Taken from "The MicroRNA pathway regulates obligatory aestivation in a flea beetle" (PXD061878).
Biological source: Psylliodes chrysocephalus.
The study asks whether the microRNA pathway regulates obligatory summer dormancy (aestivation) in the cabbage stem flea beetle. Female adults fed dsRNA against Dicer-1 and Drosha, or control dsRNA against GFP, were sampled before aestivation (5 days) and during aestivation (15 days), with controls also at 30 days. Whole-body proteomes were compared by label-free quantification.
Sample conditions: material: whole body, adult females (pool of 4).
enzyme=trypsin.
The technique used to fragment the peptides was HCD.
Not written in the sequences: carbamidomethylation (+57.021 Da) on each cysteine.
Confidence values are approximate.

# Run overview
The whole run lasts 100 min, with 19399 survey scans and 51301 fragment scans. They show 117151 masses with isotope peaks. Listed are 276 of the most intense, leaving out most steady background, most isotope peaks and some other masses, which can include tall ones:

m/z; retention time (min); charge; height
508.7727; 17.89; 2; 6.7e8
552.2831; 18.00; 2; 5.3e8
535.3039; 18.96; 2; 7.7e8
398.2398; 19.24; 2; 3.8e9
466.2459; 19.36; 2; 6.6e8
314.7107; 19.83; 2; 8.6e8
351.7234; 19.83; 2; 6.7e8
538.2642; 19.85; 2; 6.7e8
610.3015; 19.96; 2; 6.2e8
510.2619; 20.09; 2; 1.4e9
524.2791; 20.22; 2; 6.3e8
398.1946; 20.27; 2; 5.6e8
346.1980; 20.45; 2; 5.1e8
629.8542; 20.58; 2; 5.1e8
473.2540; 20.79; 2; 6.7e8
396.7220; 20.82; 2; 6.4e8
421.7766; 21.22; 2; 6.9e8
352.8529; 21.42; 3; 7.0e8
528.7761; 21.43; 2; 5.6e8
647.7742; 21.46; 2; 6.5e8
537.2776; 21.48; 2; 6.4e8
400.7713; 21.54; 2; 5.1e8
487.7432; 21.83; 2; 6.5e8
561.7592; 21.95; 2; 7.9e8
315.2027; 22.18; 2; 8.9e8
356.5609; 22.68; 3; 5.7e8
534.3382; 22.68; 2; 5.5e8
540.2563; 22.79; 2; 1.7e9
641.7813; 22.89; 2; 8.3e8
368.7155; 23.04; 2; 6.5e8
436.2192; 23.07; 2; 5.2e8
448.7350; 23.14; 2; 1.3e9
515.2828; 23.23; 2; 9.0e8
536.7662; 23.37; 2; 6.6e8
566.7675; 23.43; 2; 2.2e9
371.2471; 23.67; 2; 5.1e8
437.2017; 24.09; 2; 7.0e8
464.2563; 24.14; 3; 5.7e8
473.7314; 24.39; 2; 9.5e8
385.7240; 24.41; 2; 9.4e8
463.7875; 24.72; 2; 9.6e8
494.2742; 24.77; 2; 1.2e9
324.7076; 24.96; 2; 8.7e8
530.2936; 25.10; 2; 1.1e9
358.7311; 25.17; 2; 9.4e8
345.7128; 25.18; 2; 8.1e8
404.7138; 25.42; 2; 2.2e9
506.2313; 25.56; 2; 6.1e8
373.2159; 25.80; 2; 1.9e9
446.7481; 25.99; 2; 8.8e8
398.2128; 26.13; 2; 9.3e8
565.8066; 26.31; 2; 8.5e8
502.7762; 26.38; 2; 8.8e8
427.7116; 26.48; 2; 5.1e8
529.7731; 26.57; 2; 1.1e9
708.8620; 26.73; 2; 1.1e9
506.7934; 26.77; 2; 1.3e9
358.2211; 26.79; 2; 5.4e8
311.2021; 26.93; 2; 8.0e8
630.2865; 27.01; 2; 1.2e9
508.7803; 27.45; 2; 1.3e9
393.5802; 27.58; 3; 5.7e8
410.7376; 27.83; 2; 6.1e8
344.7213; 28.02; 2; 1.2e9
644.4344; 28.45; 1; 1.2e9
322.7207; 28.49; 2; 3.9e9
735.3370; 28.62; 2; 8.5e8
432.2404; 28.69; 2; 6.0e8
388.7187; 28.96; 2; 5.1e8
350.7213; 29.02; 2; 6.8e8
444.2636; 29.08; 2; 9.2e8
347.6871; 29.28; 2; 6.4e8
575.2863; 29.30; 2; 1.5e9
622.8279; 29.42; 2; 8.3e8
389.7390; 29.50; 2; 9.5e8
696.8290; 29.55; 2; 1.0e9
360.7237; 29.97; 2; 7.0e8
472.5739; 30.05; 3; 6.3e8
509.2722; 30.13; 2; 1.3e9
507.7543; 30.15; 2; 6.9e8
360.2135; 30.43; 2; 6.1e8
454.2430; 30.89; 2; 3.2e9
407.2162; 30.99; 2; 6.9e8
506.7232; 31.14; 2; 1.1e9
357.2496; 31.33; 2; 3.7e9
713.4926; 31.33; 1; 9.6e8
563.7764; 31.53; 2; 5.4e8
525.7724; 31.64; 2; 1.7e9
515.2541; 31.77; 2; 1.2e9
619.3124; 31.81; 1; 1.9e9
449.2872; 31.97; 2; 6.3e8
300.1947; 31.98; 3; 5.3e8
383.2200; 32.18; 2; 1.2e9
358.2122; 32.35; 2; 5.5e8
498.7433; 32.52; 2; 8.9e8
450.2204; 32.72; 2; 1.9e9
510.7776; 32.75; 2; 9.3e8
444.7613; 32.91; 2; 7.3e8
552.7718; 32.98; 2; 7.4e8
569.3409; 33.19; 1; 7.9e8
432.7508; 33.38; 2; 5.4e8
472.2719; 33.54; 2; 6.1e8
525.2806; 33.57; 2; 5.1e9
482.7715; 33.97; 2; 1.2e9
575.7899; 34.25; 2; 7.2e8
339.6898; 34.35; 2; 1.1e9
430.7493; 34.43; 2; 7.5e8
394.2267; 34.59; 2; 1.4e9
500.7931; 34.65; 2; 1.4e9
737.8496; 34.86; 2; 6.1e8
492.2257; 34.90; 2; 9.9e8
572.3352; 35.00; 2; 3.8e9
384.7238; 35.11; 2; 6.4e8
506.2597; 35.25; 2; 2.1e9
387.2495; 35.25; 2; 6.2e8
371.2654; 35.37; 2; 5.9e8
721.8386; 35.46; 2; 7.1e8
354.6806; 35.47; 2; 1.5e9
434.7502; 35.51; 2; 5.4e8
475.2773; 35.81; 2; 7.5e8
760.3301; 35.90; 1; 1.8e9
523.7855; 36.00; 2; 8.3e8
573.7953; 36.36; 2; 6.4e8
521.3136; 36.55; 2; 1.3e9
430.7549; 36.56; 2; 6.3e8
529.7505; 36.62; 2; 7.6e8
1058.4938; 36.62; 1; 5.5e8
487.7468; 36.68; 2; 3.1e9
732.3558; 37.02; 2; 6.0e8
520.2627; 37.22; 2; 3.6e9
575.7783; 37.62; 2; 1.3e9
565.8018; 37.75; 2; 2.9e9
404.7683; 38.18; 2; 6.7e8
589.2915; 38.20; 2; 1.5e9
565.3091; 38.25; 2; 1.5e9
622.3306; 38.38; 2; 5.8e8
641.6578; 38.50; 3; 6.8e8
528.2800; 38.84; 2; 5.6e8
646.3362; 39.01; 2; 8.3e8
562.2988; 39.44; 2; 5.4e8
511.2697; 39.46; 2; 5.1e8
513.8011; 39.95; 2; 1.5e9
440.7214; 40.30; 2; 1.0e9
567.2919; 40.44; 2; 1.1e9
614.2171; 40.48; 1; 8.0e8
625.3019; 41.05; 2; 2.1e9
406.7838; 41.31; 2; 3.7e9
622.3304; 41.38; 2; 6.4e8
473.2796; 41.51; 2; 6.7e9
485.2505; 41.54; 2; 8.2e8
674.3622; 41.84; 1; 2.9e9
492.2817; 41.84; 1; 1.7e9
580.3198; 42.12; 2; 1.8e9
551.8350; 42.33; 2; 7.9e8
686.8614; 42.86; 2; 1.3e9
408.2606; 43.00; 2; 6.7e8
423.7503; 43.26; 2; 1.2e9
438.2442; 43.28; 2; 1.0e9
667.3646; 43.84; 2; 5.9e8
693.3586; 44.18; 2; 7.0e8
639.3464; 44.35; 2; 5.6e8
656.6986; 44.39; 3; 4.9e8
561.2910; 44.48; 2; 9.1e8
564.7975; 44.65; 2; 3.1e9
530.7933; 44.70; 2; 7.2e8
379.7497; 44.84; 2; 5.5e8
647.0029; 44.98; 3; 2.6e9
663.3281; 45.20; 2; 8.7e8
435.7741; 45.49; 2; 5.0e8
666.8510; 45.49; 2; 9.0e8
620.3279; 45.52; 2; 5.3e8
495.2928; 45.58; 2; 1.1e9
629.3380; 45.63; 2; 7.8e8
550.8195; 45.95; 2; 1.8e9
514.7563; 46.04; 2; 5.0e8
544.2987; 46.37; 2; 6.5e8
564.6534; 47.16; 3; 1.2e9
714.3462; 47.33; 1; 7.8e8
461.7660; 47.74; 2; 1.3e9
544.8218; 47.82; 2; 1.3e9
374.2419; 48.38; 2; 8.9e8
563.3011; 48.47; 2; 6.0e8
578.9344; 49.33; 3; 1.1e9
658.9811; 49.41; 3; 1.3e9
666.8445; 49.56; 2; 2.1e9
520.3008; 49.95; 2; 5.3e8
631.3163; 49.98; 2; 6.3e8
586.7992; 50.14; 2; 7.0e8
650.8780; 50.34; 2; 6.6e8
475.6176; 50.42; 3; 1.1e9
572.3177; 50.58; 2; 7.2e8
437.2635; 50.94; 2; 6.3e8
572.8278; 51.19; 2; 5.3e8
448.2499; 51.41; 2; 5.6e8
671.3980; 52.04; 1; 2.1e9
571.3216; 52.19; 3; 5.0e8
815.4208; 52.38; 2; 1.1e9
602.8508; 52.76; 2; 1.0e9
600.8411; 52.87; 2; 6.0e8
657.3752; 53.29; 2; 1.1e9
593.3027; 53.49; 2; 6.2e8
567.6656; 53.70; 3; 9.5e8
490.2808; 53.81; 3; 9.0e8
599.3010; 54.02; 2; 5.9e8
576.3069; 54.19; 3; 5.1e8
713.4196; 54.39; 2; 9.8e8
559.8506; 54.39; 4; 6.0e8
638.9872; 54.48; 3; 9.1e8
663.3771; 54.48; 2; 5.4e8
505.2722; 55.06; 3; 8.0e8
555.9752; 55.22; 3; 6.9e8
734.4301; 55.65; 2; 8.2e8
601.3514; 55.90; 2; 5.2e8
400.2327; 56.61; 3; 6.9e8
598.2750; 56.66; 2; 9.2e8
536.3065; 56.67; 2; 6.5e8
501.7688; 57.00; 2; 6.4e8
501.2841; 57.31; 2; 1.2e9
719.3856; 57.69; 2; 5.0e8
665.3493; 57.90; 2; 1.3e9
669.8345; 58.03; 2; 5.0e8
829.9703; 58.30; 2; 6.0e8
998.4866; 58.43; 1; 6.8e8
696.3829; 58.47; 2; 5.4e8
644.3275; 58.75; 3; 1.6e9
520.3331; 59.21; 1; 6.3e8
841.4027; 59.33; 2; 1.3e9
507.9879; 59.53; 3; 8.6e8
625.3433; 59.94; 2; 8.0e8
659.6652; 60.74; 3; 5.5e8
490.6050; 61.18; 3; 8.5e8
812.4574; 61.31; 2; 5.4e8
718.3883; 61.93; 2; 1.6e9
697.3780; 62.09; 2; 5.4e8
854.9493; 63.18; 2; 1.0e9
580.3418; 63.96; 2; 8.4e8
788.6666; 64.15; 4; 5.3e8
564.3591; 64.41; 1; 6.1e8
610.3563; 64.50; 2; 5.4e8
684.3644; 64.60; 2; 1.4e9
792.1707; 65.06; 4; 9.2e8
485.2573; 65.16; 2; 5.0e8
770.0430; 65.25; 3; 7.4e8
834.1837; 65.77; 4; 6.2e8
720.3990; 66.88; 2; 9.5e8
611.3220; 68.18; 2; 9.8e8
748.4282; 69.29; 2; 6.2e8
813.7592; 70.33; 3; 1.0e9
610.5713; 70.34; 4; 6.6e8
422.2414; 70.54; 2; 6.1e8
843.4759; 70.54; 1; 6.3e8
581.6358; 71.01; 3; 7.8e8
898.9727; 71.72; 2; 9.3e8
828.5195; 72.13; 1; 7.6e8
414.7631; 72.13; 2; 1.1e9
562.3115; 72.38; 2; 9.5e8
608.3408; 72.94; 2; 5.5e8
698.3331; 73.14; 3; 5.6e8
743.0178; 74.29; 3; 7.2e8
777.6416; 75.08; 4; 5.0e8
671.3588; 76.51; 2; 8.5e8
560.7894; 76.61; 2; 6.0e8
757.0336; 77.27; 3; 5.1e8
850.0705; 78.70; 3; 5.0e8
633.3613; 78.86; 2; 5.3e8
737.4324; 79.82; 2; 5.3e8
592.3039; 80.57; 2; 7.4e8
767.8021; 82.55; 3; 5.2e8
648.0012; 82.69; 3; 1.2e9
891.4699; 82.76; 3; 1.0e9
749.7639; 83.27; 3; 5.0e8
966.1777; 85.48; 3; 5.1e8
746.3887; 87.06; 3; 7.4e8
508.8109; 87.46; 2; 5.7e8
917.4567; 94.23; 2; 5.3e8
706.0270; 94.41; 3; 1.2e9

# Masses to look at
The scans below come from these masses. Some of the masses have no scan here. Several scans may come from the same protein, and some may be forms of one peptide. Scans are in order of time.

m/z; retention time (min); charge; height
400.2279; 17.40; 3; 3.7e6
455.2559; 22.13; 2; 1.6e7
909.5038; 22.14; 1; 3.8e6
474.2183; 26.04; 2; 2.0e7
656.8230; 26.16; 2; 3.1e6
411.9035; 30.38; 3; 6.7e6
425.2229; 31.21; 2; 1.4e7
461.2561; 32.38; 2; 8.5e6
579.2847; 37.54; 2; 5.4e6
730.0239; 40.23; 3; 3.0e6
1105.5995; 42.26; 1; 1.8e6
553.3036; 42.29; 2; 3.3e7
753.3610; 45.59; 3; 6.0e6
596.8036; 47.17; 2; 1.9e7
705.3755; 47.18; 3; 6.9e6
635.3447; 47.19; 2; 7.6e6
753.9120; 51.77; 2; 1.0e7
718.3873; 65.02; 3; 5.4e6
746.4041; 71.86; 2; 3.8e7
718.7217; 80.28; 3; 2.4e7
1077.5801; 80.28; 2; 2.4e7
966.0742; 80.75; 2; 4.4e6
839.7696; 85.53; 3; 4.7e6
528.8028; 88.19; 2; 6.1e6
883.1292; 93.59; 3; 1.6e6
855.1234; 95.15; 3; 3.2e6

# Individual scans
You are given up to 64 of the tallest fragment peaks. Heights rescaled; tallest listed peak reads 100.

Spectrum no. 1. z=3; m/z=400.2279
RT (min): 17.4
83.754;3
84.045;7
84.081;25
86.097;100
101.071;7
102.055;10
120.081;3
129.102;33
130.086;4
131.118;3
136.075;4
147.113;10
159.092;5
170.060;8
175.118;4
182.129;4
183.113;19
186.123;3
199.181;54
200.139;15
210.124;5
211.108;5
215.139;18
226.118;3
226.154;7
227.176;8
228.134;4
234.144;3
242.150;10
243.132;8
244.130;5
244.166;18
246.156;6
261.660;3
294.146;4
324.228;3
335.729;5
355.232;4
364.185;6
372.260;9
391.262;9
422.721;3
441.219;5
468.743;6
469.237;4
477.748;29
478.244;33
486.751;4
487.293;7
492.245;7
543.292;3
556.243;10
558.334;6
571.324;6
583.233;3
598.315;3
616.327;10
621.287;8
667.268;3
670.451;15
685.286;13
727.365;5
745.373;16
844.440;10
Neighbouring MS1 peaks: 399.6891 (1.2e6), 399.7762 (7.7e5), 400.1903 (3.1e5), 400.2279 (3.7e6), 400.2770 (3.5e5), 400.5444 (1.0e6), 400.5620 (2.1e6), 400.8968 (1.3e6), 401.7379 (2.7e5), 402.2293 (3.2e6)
Sequences that fit:
1) LIQVEEDKPK (99%)
From: Regucalcin (PSYICH_LOCUS7004, A0A9P0CTA7)
Labelled peaks: E-H2O immonium (84.045), K-NH3 immonium (84.081), L/I immonium (86.097), Q immonium (101.071), E immonium (102.055), y1-H2O (129.102), y1-NH3 (130.086), y1 (147.113), a2 (199.181), QV-CO internal (200.139), y2-H2O (226.154), b2 (227.176), QV internal (228.134), IQ internal (242.150), DK internal (244.130), y2 (244.166), b3 (355.232), y6-H2O 2+ (364.185), y3 (372.260), y7 2+ (422.721), y8-H2O 2+ (477.748), y8-NH3 2+ (478.244), y8 2+ (486.751), y4 (487.293), y9 2+ (543.292), y5-H2O (598.315), y5 (616.327), y6-H2O (727.365), y6 (745.373), y7 (844.440)

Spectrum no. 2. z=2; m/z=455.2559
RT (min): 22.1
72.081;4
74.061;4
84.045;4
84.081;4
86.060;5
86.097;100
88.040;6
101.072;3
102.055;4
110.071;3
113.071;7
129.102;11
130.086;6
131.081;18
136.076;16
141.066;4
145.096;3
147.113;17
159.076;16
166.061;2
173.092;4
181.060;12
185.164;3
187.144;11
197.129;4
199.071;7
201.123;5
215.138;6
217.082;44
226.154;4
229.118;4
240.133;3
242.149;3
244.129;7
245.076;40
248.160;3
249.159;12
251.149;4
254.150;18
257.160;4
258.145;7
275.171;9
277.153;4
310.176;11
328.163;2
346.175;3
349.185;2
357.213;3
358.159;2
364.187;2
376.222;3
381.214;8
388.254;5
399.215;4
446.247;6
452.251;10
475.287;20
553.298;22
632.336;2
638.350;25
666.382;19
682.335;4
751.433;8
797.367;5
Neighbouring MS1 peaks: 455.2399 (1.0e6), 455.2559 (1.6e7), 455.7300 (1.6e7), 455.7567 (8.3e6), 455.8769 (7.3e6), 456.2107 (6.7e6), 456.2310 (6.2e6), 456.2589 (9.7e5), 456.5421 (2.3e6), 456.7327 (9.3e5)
Sequences that fit:
1) GTLYSIQK (99%)
From: Regucalcin (PSYICH_LOCUS7004, A0A9P0CTA7)
Labelled peaks: T immonium (74.061), Q-NH3 immonium (84.045), K-NH3 immonium (84.081), L/I immonium (86.097), Q immonium (101.072), y1-H2O (129.102), y1-NH3 (130.086), a2 (131.081), Y immonium (136.076), b2-H2O (141.066), y1 (147.113), b2 (159.076), TL-CO internal (187.144), TL-H2O internal (197.129), SI internal (201.123), TL internal (215.138), IQ internal (242.149), LY-CO internal (249.159), b3-H2O (254.150), y2-H2O (257.160), y2-NH3 (258.145), y2 (275.171), LY internal (277.153), LYS-H2O internal (346.175), LYS internal (364.187), y6 2+ (376.222), y3 (388.254), precursor-H2O 2+ (446.247), y4 (475.287), y5 (638.350), y6 (751.433)

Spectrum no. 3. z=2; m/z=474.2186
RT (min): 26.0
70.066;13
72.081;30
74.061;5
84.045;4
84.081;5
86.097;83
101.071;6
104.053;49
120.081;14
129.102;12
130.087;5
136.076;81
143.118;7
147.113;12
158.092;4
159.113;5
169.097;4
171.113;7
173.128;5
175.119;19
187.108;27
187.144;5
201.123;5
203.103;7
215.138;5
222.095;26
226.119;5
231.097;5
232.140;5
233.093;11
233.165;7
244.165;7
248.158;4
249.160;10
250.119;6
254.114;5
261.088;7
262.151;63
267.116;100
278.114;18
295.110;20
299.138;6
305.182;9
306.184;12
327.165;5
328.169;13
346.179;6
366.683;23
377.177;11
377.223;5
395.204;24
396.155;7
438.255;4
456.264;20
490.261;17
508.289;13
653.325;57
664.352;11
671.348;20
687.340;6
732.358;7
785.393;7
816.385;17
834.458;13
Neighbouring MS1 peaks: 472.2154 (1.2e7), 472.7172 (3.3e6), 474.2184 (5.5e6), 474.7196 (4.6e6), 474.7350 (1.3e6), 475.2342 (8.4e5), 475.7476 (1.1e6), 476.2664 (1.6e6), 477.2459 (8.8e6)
Sequences that fit:
1) MYYIDSR (99%)
From: Regucalcin (PSYICH_LOCUS7004, A0A9P0CTA7)
Labelled peaks: L/I immonium (86.097), M immonium (104.053), Y immonium (136.076), y1-NH3 (158.092), y1 (175.119), y2 (262.151), a2 (267.116), b2 (295.110), y5 2+ (327.165), y3 (377.177), y4 (490.261), y5 (653.325), y6 (816.385)
Looks chimeric with: YNYLYGR [z=2] - y2 (232.140), b2 (278.114), y3 (395.204), y4 (508.289), y5 (671.348), y6 (785.393)

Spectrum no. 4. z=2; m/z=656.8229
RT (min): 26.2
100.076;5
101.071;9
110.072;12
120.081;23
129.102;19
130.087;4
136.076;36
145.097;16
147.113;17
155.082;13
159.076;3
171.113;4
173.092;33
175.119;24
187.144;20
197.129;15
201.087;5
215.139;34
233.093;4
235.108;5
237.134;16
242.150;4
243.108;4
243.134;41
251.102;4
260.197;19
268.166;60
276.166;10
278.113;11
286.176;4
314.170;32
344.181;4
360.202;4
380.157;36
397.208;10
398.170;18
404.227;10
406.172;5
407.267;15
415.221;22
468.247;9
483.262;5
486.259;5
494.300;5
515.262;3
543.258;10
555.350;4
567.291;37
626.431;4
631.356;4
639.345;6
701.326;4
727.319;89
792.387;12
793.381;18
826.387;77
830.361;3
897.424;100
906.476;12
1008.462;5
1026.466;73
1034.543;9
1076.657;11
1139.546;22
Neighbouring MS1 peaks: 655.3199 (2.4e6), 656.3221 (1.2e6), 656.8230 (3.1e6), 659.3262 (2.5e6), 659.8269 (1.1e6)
Sequences that fit:
1) ATLEAVCYQTR selected as M+1 (99%)
From: Probable glycerol kinase (PSYICH_LOCUS7912, A0A9P0CYW9)
Labelled peaks: Q immonium (101.071), Y immonium (136.076), a2 (145.097), b2-H2O (155.082), AV internal (171.113), b2 (173.092), y1 (175.119), TL-CO internal (187.144), TL-H2O internal (197.129), EA internal (201.087), TL internal (215.139), LE internal (243.134), b3-H2O (268.166), y2 (276.166), b3 (286.176), LEA internal (314.170), TLE internal (344.181), b4-H2O (397.208), y3 (404.227), b4 (415.221), b5-H2O (468.247), b5 (486.259), y4 (567.291), y5 (727.319), y6 (826.387), y7 (897.424), y8-H2O (1008.462), y8 (1026.466), y9 (1139.546)

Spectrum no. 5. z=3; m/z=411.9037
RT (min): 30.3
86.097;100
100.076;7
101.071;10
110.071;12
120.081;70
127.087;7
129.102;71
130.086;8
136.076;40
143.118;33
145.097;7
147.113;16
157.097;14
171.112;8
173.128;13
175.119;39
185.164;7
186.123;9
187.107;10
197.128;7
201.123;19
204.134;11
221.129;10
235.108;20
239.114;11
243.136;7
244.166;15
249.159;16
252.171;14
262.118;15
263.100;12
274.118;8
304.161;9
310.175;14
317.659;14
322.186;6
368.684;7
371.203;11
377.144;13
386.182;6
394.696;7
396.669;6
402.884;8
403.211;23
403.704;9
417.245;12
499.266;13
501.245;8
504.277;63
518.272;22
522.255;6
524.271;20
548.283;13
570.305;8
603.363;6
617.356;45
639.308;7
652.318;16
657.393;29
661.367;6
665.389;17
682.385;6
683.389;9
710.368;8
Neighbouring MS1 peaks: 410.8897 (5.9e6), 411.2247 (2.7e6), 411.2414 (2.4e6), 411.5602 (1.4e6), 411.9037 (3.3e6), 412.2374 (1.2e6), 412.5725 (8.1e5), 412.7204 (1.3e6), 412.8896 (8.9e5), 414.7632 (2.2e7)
Sequences that fit:
1) KNQFVISLER (98%)
From: Regucalcin (PSYICH_LOCUS7004, A0A9P0CTA7)
Labelled peaks: L/I immonium (86.097), Q immonium (101.071), F immonium (120.081), y1 (175.119), y2 (304.161), b3 (371.203), y3 (417.245), b4-NH3 (501.245), y4 (504.277), b4 (518.272), y5 (617.356)

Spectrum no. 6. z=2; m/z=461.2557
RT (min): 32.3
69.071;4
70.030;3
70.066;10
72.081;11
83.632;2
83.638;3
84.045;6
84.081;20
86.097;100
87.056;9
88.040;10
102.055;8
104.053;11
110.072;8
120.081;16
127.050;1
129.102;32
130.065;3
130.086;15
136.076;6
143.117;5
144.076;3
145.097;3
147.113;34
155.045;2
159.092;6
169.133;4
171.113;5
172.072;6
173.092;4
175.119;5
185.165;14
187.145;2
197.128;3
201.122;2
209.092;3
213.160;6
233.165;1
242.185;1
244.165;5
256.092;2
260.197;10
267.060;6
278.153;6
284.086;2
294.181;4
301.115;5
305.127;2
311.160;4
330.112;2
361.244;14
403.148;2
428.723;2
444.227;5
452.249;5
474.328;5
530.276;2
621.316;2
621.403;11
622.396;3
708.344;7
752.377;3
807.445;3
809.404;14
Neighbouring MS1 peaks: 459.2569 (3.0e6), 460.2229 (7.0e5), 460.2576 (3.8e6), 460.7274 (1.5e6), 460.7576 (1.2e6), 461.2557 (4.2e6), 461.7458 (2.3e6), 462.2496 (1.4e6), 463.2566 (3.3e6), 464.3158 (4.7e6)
Sequences that fit:
1) NGEFITLK (99%)
From: thioredoxin-dependent peroxiredoxin (PSYICH_LOCUS12073, A0A9P0D5B9)
Labelled peaks: E-H2O immonium (84.045), K-NH3 immonium (84.081), L/I immonium (86.097), a1 (87.056), E immonium (102.055), F immonium (120.081), y1-H2O (129.102), y1-NH3 (130.086), a2 (144.076), y1 (147.113), b2-NH3 (155.045), b2 (172.072), y2-H2O (242.185), y2 (260.197), b3-NH3 (284.086), b3 (301.115), y3 (361.244), precursor-H2O 2+ (452.249), y4 (474.328), y5 (621.403)

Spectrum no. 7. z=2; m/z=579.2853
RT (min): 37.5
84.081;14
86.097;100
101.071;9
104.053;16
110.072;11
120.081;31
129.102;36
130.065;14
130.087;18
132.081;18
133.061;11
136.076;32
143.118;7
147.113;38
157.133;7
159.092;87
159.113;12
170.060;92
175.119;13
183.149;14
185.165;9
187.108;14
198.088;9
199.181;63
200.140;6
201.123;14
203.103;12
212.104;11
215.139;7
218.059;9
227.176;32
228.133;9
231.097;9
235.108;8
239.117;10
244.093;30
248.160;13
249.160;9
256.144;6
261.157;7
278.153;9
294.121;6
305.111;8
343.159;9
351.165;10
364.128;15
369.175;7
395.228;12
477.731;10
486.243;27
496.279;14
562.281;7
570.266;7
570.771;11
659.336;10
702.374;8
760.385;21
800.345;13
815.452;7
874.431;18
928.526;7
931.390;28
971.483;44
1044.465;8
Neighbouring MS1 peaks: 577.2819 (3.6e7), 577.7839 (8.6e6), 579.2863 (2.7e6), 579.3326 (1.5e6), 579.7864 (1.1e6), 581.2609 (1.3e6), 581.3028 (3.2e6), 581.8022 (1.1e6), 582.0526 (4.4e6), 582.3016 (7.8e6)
Sequences that fit:
1) WPNTYTFTK (99%)
From: Fatty acyl-CoA reductase (PSYICH_LOCUS8206, A0A9P0CW07)
Labelled peaks: K-NH3 immonium (84.081), F immonium (120.081), y1-H2O (129.102), y1-NH3 (130.087), Y immonium (136.076), y1 (147.113), W immonium (159.092), y2 (248.160), a2 (256.144), y3 (395.228), y8-NH3 2+ (477.731), y8 2+ (486.243), y4 (496.279), precursor-NH3 2+ (570.771), y5 (659.336), y6 (760.385), y7 (874.431), y8 (971.483)

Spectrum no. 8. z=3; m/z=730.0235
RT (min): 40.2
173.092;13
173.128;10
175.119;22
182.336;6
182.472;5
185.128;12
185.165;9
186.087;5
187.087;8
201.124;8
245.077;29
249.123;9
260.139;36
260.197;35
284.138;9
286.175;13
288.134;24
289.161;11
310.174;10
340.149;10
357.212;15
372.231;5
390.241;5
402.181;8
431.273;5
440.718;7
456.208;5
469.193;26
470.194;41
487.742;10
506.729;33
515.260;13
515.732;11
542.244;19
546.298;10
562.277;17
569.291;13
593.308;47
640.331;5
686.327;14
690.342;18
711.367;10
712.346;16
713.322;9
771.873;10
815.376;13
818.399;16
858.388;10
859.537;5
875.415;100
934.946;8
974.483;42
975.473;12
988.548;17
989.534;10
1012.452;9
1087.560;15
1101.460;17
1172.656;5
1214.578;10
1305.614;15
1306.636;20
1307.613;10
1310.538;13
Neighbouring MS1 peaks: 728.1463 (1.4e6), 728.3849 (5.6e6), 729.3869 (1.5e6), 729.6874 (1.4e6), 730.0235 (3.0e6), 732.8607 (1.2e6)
Sequences that fit:
1) IAGCLGDQQSALVGQQCLNR (99%)
From: Probable glycerol kinase (PSYICH_LOCUS7912, A0A9P0CYW9)
Labelled peaks: y1 (175.119), b2 (185.128), y2 (289.161), b4 (402.181), y8 2+ (487.742), b5 (515.260), y4 (562.277), y5 (690.342), b8 (815.376), y6 (818.399), y7-NH3 (858.388), y7 (875.415), y8 (974.483), b10-H2O (1012.452), y9 (1087.560), b12 (1214.578)

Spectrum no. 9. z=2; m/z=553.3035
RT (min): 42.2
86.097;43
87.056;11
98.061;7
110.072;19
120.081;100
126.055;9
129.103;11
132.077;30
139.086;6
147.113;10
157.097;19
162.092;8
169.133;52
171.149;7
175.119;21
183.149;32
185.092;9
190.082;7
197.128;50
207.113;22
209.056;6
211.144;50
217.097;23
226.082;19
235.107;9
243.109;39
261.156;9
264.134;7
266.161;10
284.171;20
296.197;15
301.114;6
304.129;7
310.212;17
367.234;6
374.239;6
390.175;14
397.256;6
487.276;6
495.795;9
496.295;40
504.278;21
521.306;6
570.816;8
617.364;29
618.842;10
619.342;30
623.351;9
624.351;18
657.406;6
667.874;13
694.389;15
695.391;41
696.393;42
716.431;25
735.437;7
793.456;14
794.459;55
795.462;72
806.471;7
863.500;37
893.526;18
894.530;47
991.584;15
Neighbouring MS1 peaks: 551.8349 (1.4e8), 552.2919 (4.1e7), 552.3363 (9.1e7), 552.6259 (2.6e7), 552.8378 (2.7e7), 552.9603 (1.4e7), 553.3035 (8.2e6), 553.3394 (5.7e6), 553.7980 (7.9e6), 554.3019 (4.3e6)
Relative to scan 5, this peptide measures about 128.10 Da lighter. Shared peaks include scan 5's y1, y4 and y5. Shifted by that mass: that scan's b3 to 243.109 (b2 here), b4 to 390.175 (b3 here).
Sequences that fit:
1) NQFVISLER (99%)
From: Regucalcin (PSYICH_LOCUS7004, A0A9P0CTA7)
Labelled peaks: L/I immonium (86.097), a1 (87.056), F immonium (120.081), y1 (175.119), b2-NH3 (226.082), b2 (243.109), b3 (390.175), y8-H2O 2+ (487.276), y4 (504.278), y5 (617.364), y6 (716.431), y7 (863.500)
Looks chimeric with: LPVVAATIYR [z=2] - b2 (211.144), b3 (310.212), y5 (623.351), y6 (694.389), y7 (793.456)

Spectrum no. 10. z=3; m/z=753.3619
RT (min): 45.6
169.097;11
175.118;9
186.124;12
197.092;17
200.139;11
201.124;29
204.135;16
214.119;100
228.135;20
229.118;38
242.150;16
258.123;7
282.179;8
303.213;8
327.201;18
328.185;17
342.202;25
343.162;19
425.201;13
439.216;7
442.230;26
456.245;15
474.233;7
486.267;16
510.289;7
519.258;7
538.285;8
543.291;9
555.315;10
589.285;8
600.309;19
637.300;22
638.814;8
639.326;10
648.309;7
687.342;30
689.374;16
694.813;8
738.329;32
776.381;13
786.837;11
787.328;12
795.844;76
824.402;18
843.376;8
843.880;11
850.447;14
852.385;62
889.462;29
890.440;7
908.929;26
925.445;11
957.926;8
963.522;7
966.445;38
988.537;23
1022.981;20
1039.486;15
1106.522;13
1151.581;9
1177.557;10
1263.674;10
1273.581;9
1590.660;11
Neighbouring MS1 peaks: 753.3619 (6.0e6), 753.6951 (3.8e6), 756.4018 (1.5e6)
Sequences that fit:
1) VNLDLIDSDSFNTHSGGPGQGK (99%)
From: Flocculation protein FLO11 (PSYICH_LOCUS15343, A0A9P0GNT6)
Labelled peaks: a2 (186.124), b2-NH3 (197.092), NL-CO internal (200.139), LD-CO internal (201.124), y2 (204.135), b2 (214.119), NL internal (228.135), LD internal (229.118), b3 (327.201), LDL internal (342.202), NLD internal (343.162), b4-NH3 (425.201), b4 (442.230), NLDL internal (456.245), y5 (486.267), b5-NH3 (538.285), y6 (543.291), b5 (555.315), y7 (600.309), y13 2+ (637.300), y8 (687.342), y14 2+ (694.813), y15 2+ (738.329), y16-H2O 2+ (786.837), y16-NH3 2+ (787.328), y16 2+ (795.844), y9 (824.402), y17-H2O 2+ (843.376), y17-NH3 2+ (843.880), y17 2+ (852.385), y18 2+ (908.929), y10 (925.445), y19-NH3 2+ (957.926), y19 2+ (966.445), y20 2+ (1022.981), y11 (1039.486), y13 (1273.581)

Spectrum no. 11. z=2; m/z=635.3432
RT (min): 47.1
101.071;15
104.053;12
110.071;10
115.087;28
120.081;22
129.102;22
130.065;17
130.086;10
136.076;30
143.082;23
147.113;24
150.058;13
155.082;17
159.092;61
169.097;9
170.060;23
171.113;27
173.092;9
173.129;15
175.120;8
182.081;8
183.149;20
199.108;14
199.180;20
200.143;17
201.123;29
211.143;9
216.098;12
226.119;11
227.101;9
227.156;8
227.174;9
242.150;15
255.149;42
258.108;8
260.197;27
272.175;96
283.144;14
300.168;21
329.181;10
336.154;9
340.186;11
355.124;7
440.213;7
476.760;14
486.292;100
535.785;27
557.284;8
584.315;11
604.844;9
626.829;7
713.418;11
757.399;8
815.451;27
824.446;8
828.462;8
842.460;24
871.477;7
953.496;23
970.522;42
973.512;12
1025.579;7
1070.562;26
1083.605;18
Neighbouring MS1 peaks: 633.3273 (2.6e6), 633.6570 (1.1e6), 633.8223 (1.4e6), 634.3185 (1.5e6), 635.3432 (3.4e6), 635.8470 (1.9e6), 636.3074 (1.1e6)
Sequences that fit:
1) WLQENIPEIK (99%)
From: Probable glycerol kinase (PSYICH_LOCUS7912, A0A9P0CYW9)
Labelled peaks: Q immonium (101.071), y1-H2O (129.102), y1-NH3 (130.086), y1 (147.113), W immonium (159.092), y2 (260.197), a2 (272.175), b2 (300.168), IPE internal (340.186), y8-H2O 2+ (476.760), y4 (486.292), precursor-NH3 2+ (626.829), y6 (713.418), y7-H2O (824.446), y7 (842.460), y8-NH3 (953.496), y8 (970.522), y9 (1083.605)

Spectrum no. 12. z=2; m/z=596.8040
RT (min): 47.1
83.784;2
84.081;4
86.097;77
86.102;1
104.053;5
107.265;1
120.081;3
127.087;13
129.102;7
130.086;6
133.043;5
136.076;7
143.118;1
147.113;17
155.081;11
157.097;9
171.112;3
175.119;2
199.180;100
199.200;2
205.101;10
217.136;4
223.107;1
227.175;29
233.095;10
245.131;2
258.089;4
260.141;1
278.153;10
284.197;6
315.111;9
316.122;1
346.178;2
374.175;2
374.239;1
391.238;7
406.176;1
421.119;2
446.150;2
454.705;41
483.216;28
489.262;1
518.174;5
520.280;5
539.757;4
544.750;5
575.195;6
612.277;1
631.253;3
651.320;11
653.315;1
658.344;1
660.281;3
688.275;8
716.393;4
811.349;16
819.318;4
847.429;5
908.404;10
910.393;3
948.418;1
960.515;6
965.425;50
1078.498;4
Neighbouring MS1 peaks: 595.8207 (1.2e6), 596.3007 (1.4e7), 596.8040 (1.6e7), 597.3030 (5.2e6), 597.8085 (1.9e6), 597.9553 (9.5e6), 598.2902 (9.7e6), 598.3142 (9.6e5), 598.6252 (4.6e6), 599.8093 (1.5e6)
Sequences that fit:
1) LLGPCMEIMK selected as M+1 (90%)
From: cAMP-dependent protein kinase type II regulatory subunit (PSYICH_LOCUS11074, A0A9P0D4J9)
Labelled peaks: K-NH3 immonium (84.081), L/I immonium (86.097), M immonium (104.053), GP-CO internal (127.087), y1-H2O (129.102), y1-NH3 (130.086), C(cam) immonium (133.043), LG-CO internal (143.118), y1 (147.113), GP internal (155.081), LG internal (171.112), a2 (199.180), IM-CO internal (217.136), b2 (227.175), IM internal (245.131), PC internal (258.089), y2-H2O (260.141), y2 (278.153), b3 (284.197), GPC internal (315.111), MEI internal (374.175), y3 (391.238), y6 2+ (406.176), CME internal (421.119), GPCM internal (446.150), y7 2+ (454.705), y8 2+ (483.216), PCME internal (518.174), y4 (520.280), y9 2+ (539.757), PCMEI internal (631.253), y5 (651.320), y6 (811.349), y7 (908.404), y8 (965.425)
Looks chimeric with: TMLMNIDNLK [z=2] - b2 (233.095), b3 (346.178), y3 (374.239), y6 (716.393), y7 (847.429), y8 (960.515)

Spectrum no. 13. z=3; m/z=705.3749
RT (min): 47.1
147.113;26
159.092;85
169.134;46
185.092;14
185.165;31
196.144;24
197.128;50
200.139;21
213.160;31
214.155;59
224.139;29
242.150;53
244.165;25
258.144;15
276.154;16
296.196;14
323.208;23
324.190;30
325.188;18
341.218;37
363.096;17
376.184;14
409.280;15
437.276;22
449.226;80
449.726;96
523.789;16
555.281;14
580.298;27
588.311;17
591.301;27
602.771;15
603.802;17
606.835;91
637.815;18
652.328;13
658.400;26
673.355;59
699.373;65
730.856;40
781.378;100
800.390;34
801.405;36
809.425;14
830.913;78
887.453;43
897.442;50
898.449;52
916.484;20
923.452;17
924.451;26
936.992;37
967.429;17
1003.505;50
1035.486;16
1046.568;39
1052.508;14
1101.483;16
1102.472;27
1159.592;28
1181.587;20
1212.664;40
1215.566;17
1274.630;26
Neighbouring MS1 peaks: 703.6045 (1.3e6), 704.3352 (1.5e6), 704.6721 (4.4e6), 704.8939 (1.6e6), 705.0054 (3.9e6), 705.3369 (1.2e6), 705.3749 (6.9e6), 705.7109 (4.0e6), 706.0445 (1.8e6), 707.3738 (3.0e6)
Sequences that fit:
1) QLVIVTWDGVSDKPSNVEK (99%)
From: Regucalcin (PSYICH_LOCUS7004, A0A9P0CTA7)
Labelled peaks: y1 (147.113), W immonium (159.092), PS internal (185.092), LV-CO internal (185.165), LV internal (213.160), a2 (214.155), b2-H2O (224.139), b2 (242.150), y2-H2O (258.144), y2 (276.154), b3-H2O (323.208), b3-NH3 (324.190), b3 (341.218), b4-NH3 (437.276), y11 2+ (580.298), y12 2+ (637.815), y6 (673.355), precursor-H2O 3+ (699.373), y13 2+ (730.856), y14 2+ (781.378), y15 2+ (830.913), y16 2+ (887.453), y17 2+ (936.992), y9 (1003.505), y11 (1159.592), y12 (1274.630)

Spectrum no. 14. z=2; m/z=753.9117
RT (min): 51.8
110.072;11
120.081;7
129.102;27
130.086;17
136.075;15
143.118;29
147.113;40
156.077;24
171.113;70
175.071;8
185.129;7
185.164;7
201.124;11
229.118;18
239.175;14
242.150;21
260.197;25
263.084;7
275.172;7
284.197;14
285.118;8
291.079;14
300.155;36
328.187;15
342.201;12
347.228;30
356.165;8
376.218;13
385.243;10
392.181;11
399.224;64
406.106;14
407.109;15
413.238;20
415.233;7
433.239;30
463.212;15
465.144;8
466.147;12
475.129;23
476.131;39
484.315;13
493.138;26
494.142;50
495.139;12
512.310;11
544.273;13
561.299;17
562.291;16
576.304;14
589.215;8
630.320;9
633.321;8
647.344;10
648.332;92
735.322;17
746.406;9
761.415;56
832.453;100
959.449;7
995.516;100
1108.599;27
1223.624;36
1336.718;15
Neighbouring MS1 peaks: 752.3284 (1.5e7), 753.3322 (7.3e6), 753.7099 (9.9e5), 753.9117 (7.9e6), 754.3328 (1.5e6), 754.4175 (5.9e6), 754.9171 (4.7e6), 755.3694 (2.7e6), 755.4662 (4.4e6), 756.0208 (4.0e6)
Sequences that fit:
1) VALDLYAISQGTQK (99%)
From: Flocculation protein FLO11 (PSYICH_LOCUS15343, A0A9P0GNT6)
Labelled peaks: y1-H2O (129.102), y1-NH3 (130.086), Y immonium (136.075), a2 (143.118), y1 (147.113), b2 (171.113), AL internal (185.129), IS internal (201.124), LD internal (229.118), y2 (275.172), b3 (284.197), ALD internal (300.155), LDL internal (342.201), y3 (376.218), DLY internal (392.181), b4 (399.224), ALDL internal (413.238), y4-H2O (415.233), y4 (433.239), a5 (484.315), b5 (512.310), y5-NH3 (544.273), y5 (561.299), y6-H2O (630.320), y6 (648.332), b7 (746.406), y7 (761.415), y8 (832.453), y9 (995.516), y10 (1108.599), y11 (1223.624), y12 (1336.718)

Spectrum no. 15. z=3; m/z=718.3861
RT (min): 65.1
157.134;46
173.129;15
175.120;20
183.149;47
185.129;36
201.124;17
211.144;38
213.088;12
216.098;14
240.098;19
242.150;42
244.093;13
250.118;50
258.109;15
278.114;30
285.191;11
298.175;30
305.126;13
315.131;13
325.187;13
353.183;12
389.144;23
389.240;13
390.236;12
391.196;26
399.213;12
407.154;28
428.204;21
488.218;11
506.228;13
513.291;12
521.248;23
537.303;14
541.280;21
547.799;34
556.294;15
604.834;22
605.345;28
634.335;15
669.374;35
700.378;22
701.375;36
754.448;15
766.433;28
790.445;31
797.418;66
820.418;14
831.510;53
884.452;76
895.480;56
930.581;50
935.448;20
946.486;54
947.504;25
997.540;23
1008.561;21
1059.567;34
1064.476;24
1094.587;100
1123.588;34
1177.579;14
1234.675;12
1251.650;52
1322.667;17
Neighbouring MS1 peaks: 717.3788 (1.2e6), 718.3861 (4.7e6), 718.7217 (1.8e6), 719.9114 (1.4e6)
Sequences that fit:
1) NYLKPLCGLPLSPYFSGVK (99%)
From: Probable glycerol kinase (PSYICH_LOCUS7912, A0A9P0CYW9)
Labelled peaks: a2 (250.118), b2 (278.114), y3-H2O (285.191), PLS internal (298.175), y4 (390.236), b3 (391.196), y7 2+ (399.213), y5 (537.303), PLCGL internal (541.280), y10 2+ (547.799), y7 (797.418), y8 (884.452), b8 (946.486), y9 (997.540), b9 (1059.567), y10 (1094.587)
Looks chimeric with: EYNVVILPGYLR [z=2] - y1 (175.120), b3 (407.154), b4 (506.228), y5 (605.345), y7 (831.510), y8 (930.581)

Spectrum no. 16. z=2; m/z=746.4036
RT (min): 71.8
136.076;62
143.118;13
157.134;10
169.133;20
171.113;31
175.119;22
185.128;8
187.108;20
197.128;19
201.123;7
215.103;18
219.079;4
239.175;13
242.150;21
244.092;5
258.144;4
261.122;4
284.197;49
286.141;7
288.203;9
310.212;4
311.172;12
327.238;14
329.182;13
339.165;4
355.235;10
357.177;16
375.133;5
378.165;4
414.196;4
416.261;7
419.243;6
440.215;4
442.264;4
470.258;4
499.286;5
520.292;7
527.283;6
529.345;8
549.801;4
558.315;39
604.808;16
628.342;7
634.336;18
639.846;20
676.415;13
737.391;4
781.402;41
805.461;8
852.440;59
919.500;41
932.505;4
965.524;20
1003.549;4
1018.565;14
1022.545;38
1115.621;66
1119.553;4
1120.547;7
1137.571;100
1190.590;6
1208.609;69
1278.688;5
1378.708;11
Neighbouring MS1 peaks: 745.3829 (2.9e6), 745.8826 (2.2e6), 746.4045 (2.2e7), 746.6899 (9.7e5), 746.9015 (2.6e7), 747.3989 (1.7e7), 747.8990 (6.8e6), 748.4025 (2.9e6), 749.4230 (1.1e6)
Sequences that fit:
1) IGIAN[Deamidated]GLAFNTMLR (99%)
From: Regucalcin (PSYICH_LOCUS7004, A0A9P0CTA7)
Labelled peaks: a2 (143.118), IA-CO internal (157.134), b2 (171.113), y1 (175.119), IA internal (185.128), GIA internal (242.150), AN[Deamidated]G internal (244.092), b3 (284.197), N[Deamidated]GL internal (286.141), y2 (288.203), a4 (327.238), b4 (355.235), GIAN[Deamidated] internal (357.177), y3 (419.243), a5 (442.264), b5 (470.258), a6 (499.286), y4 (520.292), b6 (527.283), y11 2+ (604.808), y5 (634.336), precursor-H2O 2+ (737.391), y6 (781.402), y7 (852.440), y8 (965.524), y9 (1022.545), y10-H2O (1119.553), y10-NH3 (1120.547), y10 (1137.571), y11-H2O (1190.590), y11 (1208.609), y13 (1378.708)

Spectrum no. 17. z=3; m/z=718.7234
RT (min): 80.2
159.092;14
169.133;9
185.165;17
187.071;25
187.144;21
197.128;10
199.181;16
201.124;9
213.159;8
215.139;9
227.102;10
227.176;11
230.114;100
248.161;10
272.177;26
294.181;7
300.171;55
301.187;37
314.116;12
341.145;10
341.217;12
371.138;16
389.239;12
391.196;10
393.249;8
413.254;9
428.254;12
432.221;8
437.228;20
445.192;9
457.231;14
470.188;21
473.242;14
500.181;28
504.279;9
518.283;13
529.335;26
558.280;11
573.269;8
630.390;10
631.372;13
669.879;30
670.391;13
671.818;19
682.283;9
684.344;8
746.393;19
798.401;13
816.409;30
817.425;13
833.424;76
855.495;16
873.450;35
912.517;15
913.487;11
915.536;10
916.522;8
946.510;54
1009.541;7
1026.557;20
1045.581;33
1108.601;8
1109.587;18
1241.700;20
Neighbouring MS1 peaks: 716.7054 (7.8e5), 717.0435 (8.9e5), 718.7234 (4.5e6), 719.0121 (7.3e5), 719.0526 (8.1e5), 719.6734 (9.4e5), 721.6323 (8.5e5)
Sequences that fit:
1) LWIGTMGGPPVVISDIELEK (99%)
From: Regucalcin (PSYICH_LOCUS7004, A0A9P0CTA7)
Labelled peaks: W immonium (159.092), a2 (272.177), PPV internal (294.181), b2 (300.171), y3 (389.239), PPVV internal (393.249), b3 (413.254), SDIE internal (445.192), y4 (518.283), y5 (631.372), y12 2+ (669.879), y6 (746.393), b8-H2O (798.401), b8 (816.409), y7 (833.424), y8 (946.510), y9 (1045.581), b11 (1109.587), y11 (1241.700)

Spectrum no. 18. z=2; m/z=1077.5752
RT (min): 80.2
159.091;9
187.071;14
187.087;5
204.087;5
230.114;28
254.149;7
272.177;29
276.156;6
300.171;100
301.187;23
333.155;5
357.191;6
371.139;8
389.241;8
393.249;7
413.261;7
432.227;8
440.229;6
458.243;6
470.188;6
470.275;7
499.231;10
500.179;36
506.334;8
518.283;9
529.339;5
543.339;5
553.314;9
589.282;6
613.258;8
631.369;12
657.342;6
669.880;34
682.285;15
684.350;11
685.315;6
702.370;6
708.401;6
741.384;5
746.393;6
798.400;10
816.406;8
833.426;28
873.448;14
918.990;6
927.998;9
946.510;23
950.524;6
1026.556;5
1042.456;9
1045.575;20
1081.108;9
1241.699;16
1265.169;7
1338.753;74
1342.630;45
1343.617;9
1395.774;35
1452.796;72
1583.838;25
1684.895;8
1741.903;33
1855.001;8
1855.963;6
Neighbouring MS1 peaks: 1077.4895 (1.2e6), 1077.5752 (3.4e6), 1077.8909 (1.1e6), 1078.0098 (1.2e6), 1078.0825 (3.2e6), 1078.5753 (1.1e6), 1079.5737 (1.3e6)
The same neutral mass as scan 17, in a different charge state and at about the same time. The peaks in common include that scan's y4, y5, y6, y7, y8, y9, y11 and y12 2+.
Sequences that fit:
1) LWIGTMGGPPVVISDIELEK (99%)
From: Regucalcin (PSYICH_LOCUS7004, A0A9P0CTA7)
Labelled peaks: W immonium (159.091), a2 (272.177), y2 (276.156), b2 (300.171), WIG internal (357.191), y3 (389.241), PPVV internal (393.249), WIGT internal (458.243), b4 (470.275), PPVVI internal (506.334), y4 (518.283), b5-H2O (553.314), y5 (631.369), y12 2+ (669.880), b6-H2O (684.350), b6 (702.370), b7-H2O (741.384), y6 (746.393), b8-H2O (798.400), b8 (816.406), y7 (833.426), y18-H2O 2+ (918.990), y18 2+ (927.998), y8 (946.510), y9 (1045.575), y11 (1241.699), y12 (1338.753), y13 (1395.774), y14 (1452.796), y15 (1583.838), y16 (1684.895), y17 (1741.903), y18 (1855.001)

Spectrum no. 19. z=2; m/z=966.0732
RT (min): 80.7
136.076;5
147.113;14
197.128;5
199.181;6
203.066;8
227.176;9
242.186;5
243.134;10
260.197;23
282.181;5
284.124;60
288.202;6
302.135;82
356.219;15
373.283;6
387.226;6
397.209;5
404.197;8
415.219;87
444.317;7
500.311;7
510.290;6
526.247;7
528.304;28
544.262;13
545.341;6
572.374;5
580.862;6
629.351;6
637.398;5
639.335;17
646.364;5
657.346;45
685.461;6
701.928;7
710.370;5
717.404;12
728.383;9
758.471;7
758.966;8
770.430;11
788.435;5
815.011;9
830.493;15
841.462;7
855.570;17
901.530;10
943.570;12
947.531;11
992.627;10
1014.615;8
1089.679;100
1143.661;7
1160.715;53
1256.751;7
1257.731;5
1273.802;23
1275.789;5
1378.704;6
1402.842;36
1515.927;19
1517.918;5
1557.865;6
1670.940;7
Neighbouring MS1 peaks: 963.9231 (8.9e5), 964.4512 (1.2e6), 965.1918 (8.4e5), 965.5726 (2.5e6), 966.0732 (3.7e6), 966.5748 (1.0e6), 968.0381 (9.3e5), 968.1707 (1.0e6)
Sequences that fit: no reliable match

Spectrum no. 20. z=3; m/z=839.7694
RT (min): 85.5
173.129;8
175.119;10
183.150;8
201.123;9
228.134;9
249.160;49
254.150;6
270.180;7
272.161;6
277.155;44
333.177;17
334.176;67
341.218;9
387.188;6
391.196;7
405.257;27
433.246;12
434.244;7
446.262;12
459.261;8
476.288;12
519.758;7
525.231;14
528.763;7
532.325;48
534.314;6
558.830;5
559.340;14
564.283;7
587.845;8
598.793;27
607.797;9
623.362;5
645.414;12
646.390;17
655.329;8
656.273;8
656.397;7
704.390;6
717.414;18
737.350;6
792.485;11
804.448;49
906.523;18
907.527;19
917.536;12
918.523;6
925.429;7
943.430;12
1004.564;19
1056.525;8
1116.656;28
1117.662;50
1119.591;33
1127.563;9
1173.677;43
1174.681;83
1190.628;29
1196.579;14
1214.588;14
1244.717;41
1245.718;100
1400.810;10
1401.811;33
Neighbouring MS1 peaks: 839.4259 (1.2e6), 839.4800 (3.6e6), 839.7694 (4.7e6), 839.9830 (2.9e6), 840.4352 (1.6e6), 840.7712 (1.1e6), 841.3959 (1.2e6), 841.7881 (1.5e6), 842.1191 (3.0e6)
Sequences that fit:
1) EANEKLEELASLADSISASLLGEK (99%)
From: Huntingtin-interacting protein 1 (PSYICH_LOCUS3666, A0A9P0CQH9)
Labelled peaks: LAS-H2O internal (254.150), LAS internal (272.161), y3 (333.177), b6-H2O 2+ (334.176), SLAD internal (387.188), y4 (446.262), b9-H2O 2+ (519.758), b9 2+ (528.763), y5 (559.340), b10 2+ (564.283), b11-H2O 2+ (598.793), b11 2+ (607.797), b12-H2O 2+ (655.329), y7 (717.414), y8 (804.448), y9 (917.536), b8-H2O (925.429), b8 (943.430), y10 (1004.564), b9 (1056.525), y11 (1119.591), b10 (1127.563), y12 (1190.628), b11-H2O (1196.579), b11 (1214.588)

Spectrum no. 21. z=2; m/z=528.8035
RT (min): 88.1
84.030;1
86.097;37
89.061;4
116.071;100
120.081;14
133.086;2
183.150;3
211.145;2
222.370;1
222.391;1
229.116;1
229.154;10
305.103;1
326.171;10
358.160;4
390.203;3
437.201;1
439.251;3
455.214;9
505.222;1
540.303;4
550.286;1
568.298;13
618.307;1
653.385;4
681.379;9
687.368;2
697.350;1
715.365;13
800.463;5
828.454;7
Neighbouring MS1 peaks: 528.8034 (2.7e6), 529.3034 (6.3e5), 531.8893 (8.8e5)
Sequences that fit:
1) IPLDELFLP (90%)
From: Uncharacterized protein (PSYICH_LOCUS9864, A0A9P0D2N5)
Labelled peaks: L/I immonium (86.097), y1 (116.071), F immonium (120.081), a2 (183.150), b2 (211.145), LD internal (229.116), y2 (229.154), PLD internal (326.171), LDE internal (358.160), ELF internal (390.203), b4 (439.251), PLDE internal (455.214), a5 (540.303), b5-H2O (550.286), b5 (568.298), a6 (653.385), b6 (681.379), y6-H2O (715.365), b7 (828.454)

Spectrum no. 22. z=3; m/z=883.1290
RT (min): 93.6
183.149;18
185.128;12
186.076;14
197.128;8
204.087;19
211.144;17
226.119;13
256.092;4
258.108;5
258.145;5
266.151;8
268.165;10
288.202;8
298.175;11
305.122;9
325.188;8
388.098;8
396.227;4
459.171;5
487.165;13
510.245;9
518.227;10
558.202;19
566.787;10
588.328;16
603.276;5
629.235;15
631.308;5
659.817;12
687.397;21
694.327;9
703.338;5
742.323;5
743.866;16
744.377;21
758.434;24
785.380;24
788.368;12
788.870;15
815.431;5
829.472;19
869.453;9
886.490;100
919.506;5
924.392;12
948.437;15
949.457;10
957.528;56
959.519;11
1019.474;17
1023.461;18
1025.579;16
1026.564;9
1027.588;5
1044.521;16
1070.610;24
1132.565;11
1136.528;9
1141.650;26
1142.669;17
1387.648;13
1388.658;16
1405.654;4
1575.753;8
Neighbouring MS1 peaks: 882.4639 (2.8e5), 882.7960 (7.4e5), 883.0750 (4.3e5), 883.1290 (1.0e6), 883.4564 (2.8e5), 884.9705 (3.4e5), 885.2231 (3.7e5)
Sequences that fit:
1) FGPDTPAVYALEGSVAIAGAAVNWLR selected as M+2 (99%)
From: Probable glycerol kinase (PSYICH_LOCUS7912, A0A9P0CYW9)
Labelled peaks: AL internal (185.128), SVA internal (258.145), PAV internal (268.165), y2 (288.202), b5 (518.227), y4 (588.328), y5 (687.397), y6 (758.434), b8 (785.380), y7 (829.472), y8-NH3 (869.453), y8 (886.490), b9 (948.437), y9 (957.528), b10 (1019.474), y10 (1070.610), b11 (1132.565), y11 (1141.650), b14-H2O (1387.648), b14-H2O isotope (1388.658), b14 (1405.654), b16 (1575.753)

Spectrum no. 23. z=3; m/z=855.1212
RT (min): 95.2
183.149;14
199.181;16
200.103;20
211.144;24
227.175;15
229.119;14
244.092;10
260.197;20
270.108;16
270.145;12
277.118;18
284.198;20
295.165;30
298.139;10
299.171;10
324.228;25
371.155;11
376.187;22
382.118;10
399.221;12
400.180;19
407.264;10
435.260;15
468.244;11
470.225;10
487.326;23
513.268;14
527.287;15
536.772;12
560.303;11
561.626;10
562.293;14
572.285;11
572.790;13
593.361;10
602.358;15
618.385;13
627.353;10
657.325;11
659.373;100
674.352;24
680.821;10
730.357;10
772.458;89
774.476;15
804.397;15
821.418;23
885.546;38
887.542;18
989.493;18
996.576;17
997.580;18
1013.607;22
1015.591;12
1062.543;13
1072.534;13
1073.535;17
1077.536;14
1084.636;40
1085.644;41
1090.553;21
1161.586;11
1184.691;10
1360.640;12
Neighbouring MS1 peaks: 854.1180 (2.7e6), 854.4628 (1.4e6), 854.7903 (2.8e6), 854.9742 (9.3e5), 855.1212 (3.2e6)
Sequences that fit: no peptide assigned

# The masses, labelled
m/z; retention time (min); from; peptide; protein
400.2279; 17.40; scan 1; LIQVEEDKPK; Regucalcin (A0A9P0CTA7)
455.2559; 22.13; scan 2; GTLYSIQK; Regucalcin (A0A9P0CTA7)
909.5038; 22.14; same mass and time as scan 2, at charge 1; GTLYSIQK; Regucalcin (A0A9P0CTA7)
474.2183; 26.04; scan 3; MYYIDSR; Regucalcin (A0A9P0CTA7)
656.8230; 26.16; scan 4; ATLEAVCYQTR selected as M+1; Probable glycerol kinase (A0A9P0CYW9)
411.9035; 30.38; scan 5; KNQFVISLER; Regucalcin (A0A9P0CTA7)
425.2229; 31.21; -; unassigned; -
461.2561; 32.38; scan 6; NGEFITLK; thioredoxin-dependent peroxiredoxin (A0A9P0D5B9)
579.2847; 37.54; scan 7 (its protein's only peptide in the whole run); WPNTYTFTK; Fatty acyl-CoA reductase (A0A9P0CW07) (rests on one peptide)
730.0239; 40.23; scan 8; IAGCLGDQQSALVGQQCLNR; Probable glycerol kinase (A0A9P0CYW9)
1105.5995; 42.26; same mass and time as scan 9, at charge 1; NQFVISLER; Regucalcin (A0A9P0CTA7)
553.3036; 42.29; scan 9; NQFVISLER; Regucalcin (A0A9P0CTA7)
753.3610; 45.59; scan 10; VNLDLIDSDSFNTHSGGPGQGK; Flocculation protein FLO11 (A0A9P0GNT6)
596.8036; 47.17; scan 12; LLGPCMEIMK selected as M+1; cAMP-dependent protein kinase type II regulatory subunit (A0A9P0D4J9)
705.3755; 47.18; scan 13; QLVIVTWDGVSDKPSNVEK; Regucalcin (A0A9P0CTA7)
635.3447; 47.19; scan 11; WLQENIPEIK; Probable glycerol kinase (A0A9P0CYW9)
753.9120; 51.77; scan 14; VALDLYAISQGTQK; Flocculation protein FLO11 (A0A9P0GNT6)
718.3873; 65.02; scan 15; NYLKPLCGLPLSPYFSGVK; Probable glycerol kinase (A0A9P0CYW9)
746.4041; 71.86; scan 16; IGIAN[Deamidated]GLAFNTMLR; Regucalcin (A0A9P0CTA7)
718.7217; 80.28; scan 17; LWIGTMGGPPVVISDIELEK; Regucalcin (A0A9P0CTA7)
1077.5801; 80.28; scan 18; LWIGTMGGPPVVISDIELEK; Regucalcin (A0A9P0CTA7)
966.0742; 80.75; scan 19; unassigned; -
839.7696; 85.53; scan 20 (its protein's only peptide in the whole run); EANEKLEELASLADSISASLLGEK; Huntingtin-interacting protein 1 (A0A9P0CQH9) (rests on one peptide)
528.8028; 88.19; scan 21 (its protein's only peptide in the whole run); IPLDELFLP; Uncharacterized protein (A0A9P0D2N5) (rests on one peptide)
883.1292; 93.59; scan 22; FGPDTPAVYALEGSVAIAGAAVNWLR selected as M+2; Probable glycerol kinase (A0A9P0CYW9)
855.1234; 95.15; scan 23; unassigned; -

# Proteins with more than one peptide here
- Scans 1, 2, 3, 5, 9, 13, 16, 17 and 18: 8 peptides of Regucalcin (PSYICH_LOCUS7004, A0A9P0CTA7). These scans cover residues 66-104, 118-145, 155-168 and 170-176 of its 302 residues.
- Scans 4, 8, 11, 15 and 22: 5 peptides of Probable glycerol kinase (PSYICH_LOCUS7912, A0A9P0CYW9). These scans cover residues 130-148, 151-160, 248-267, 303-328 and 392-402 of its 510 residues.
- Scans 10 and 14: 2 peptides of Flocculation protein FLO11 (PSYICH_LOCUS15343, A0A9P0GNT6). These scans cover residues 346-367 and 421-434 of its 820 residues.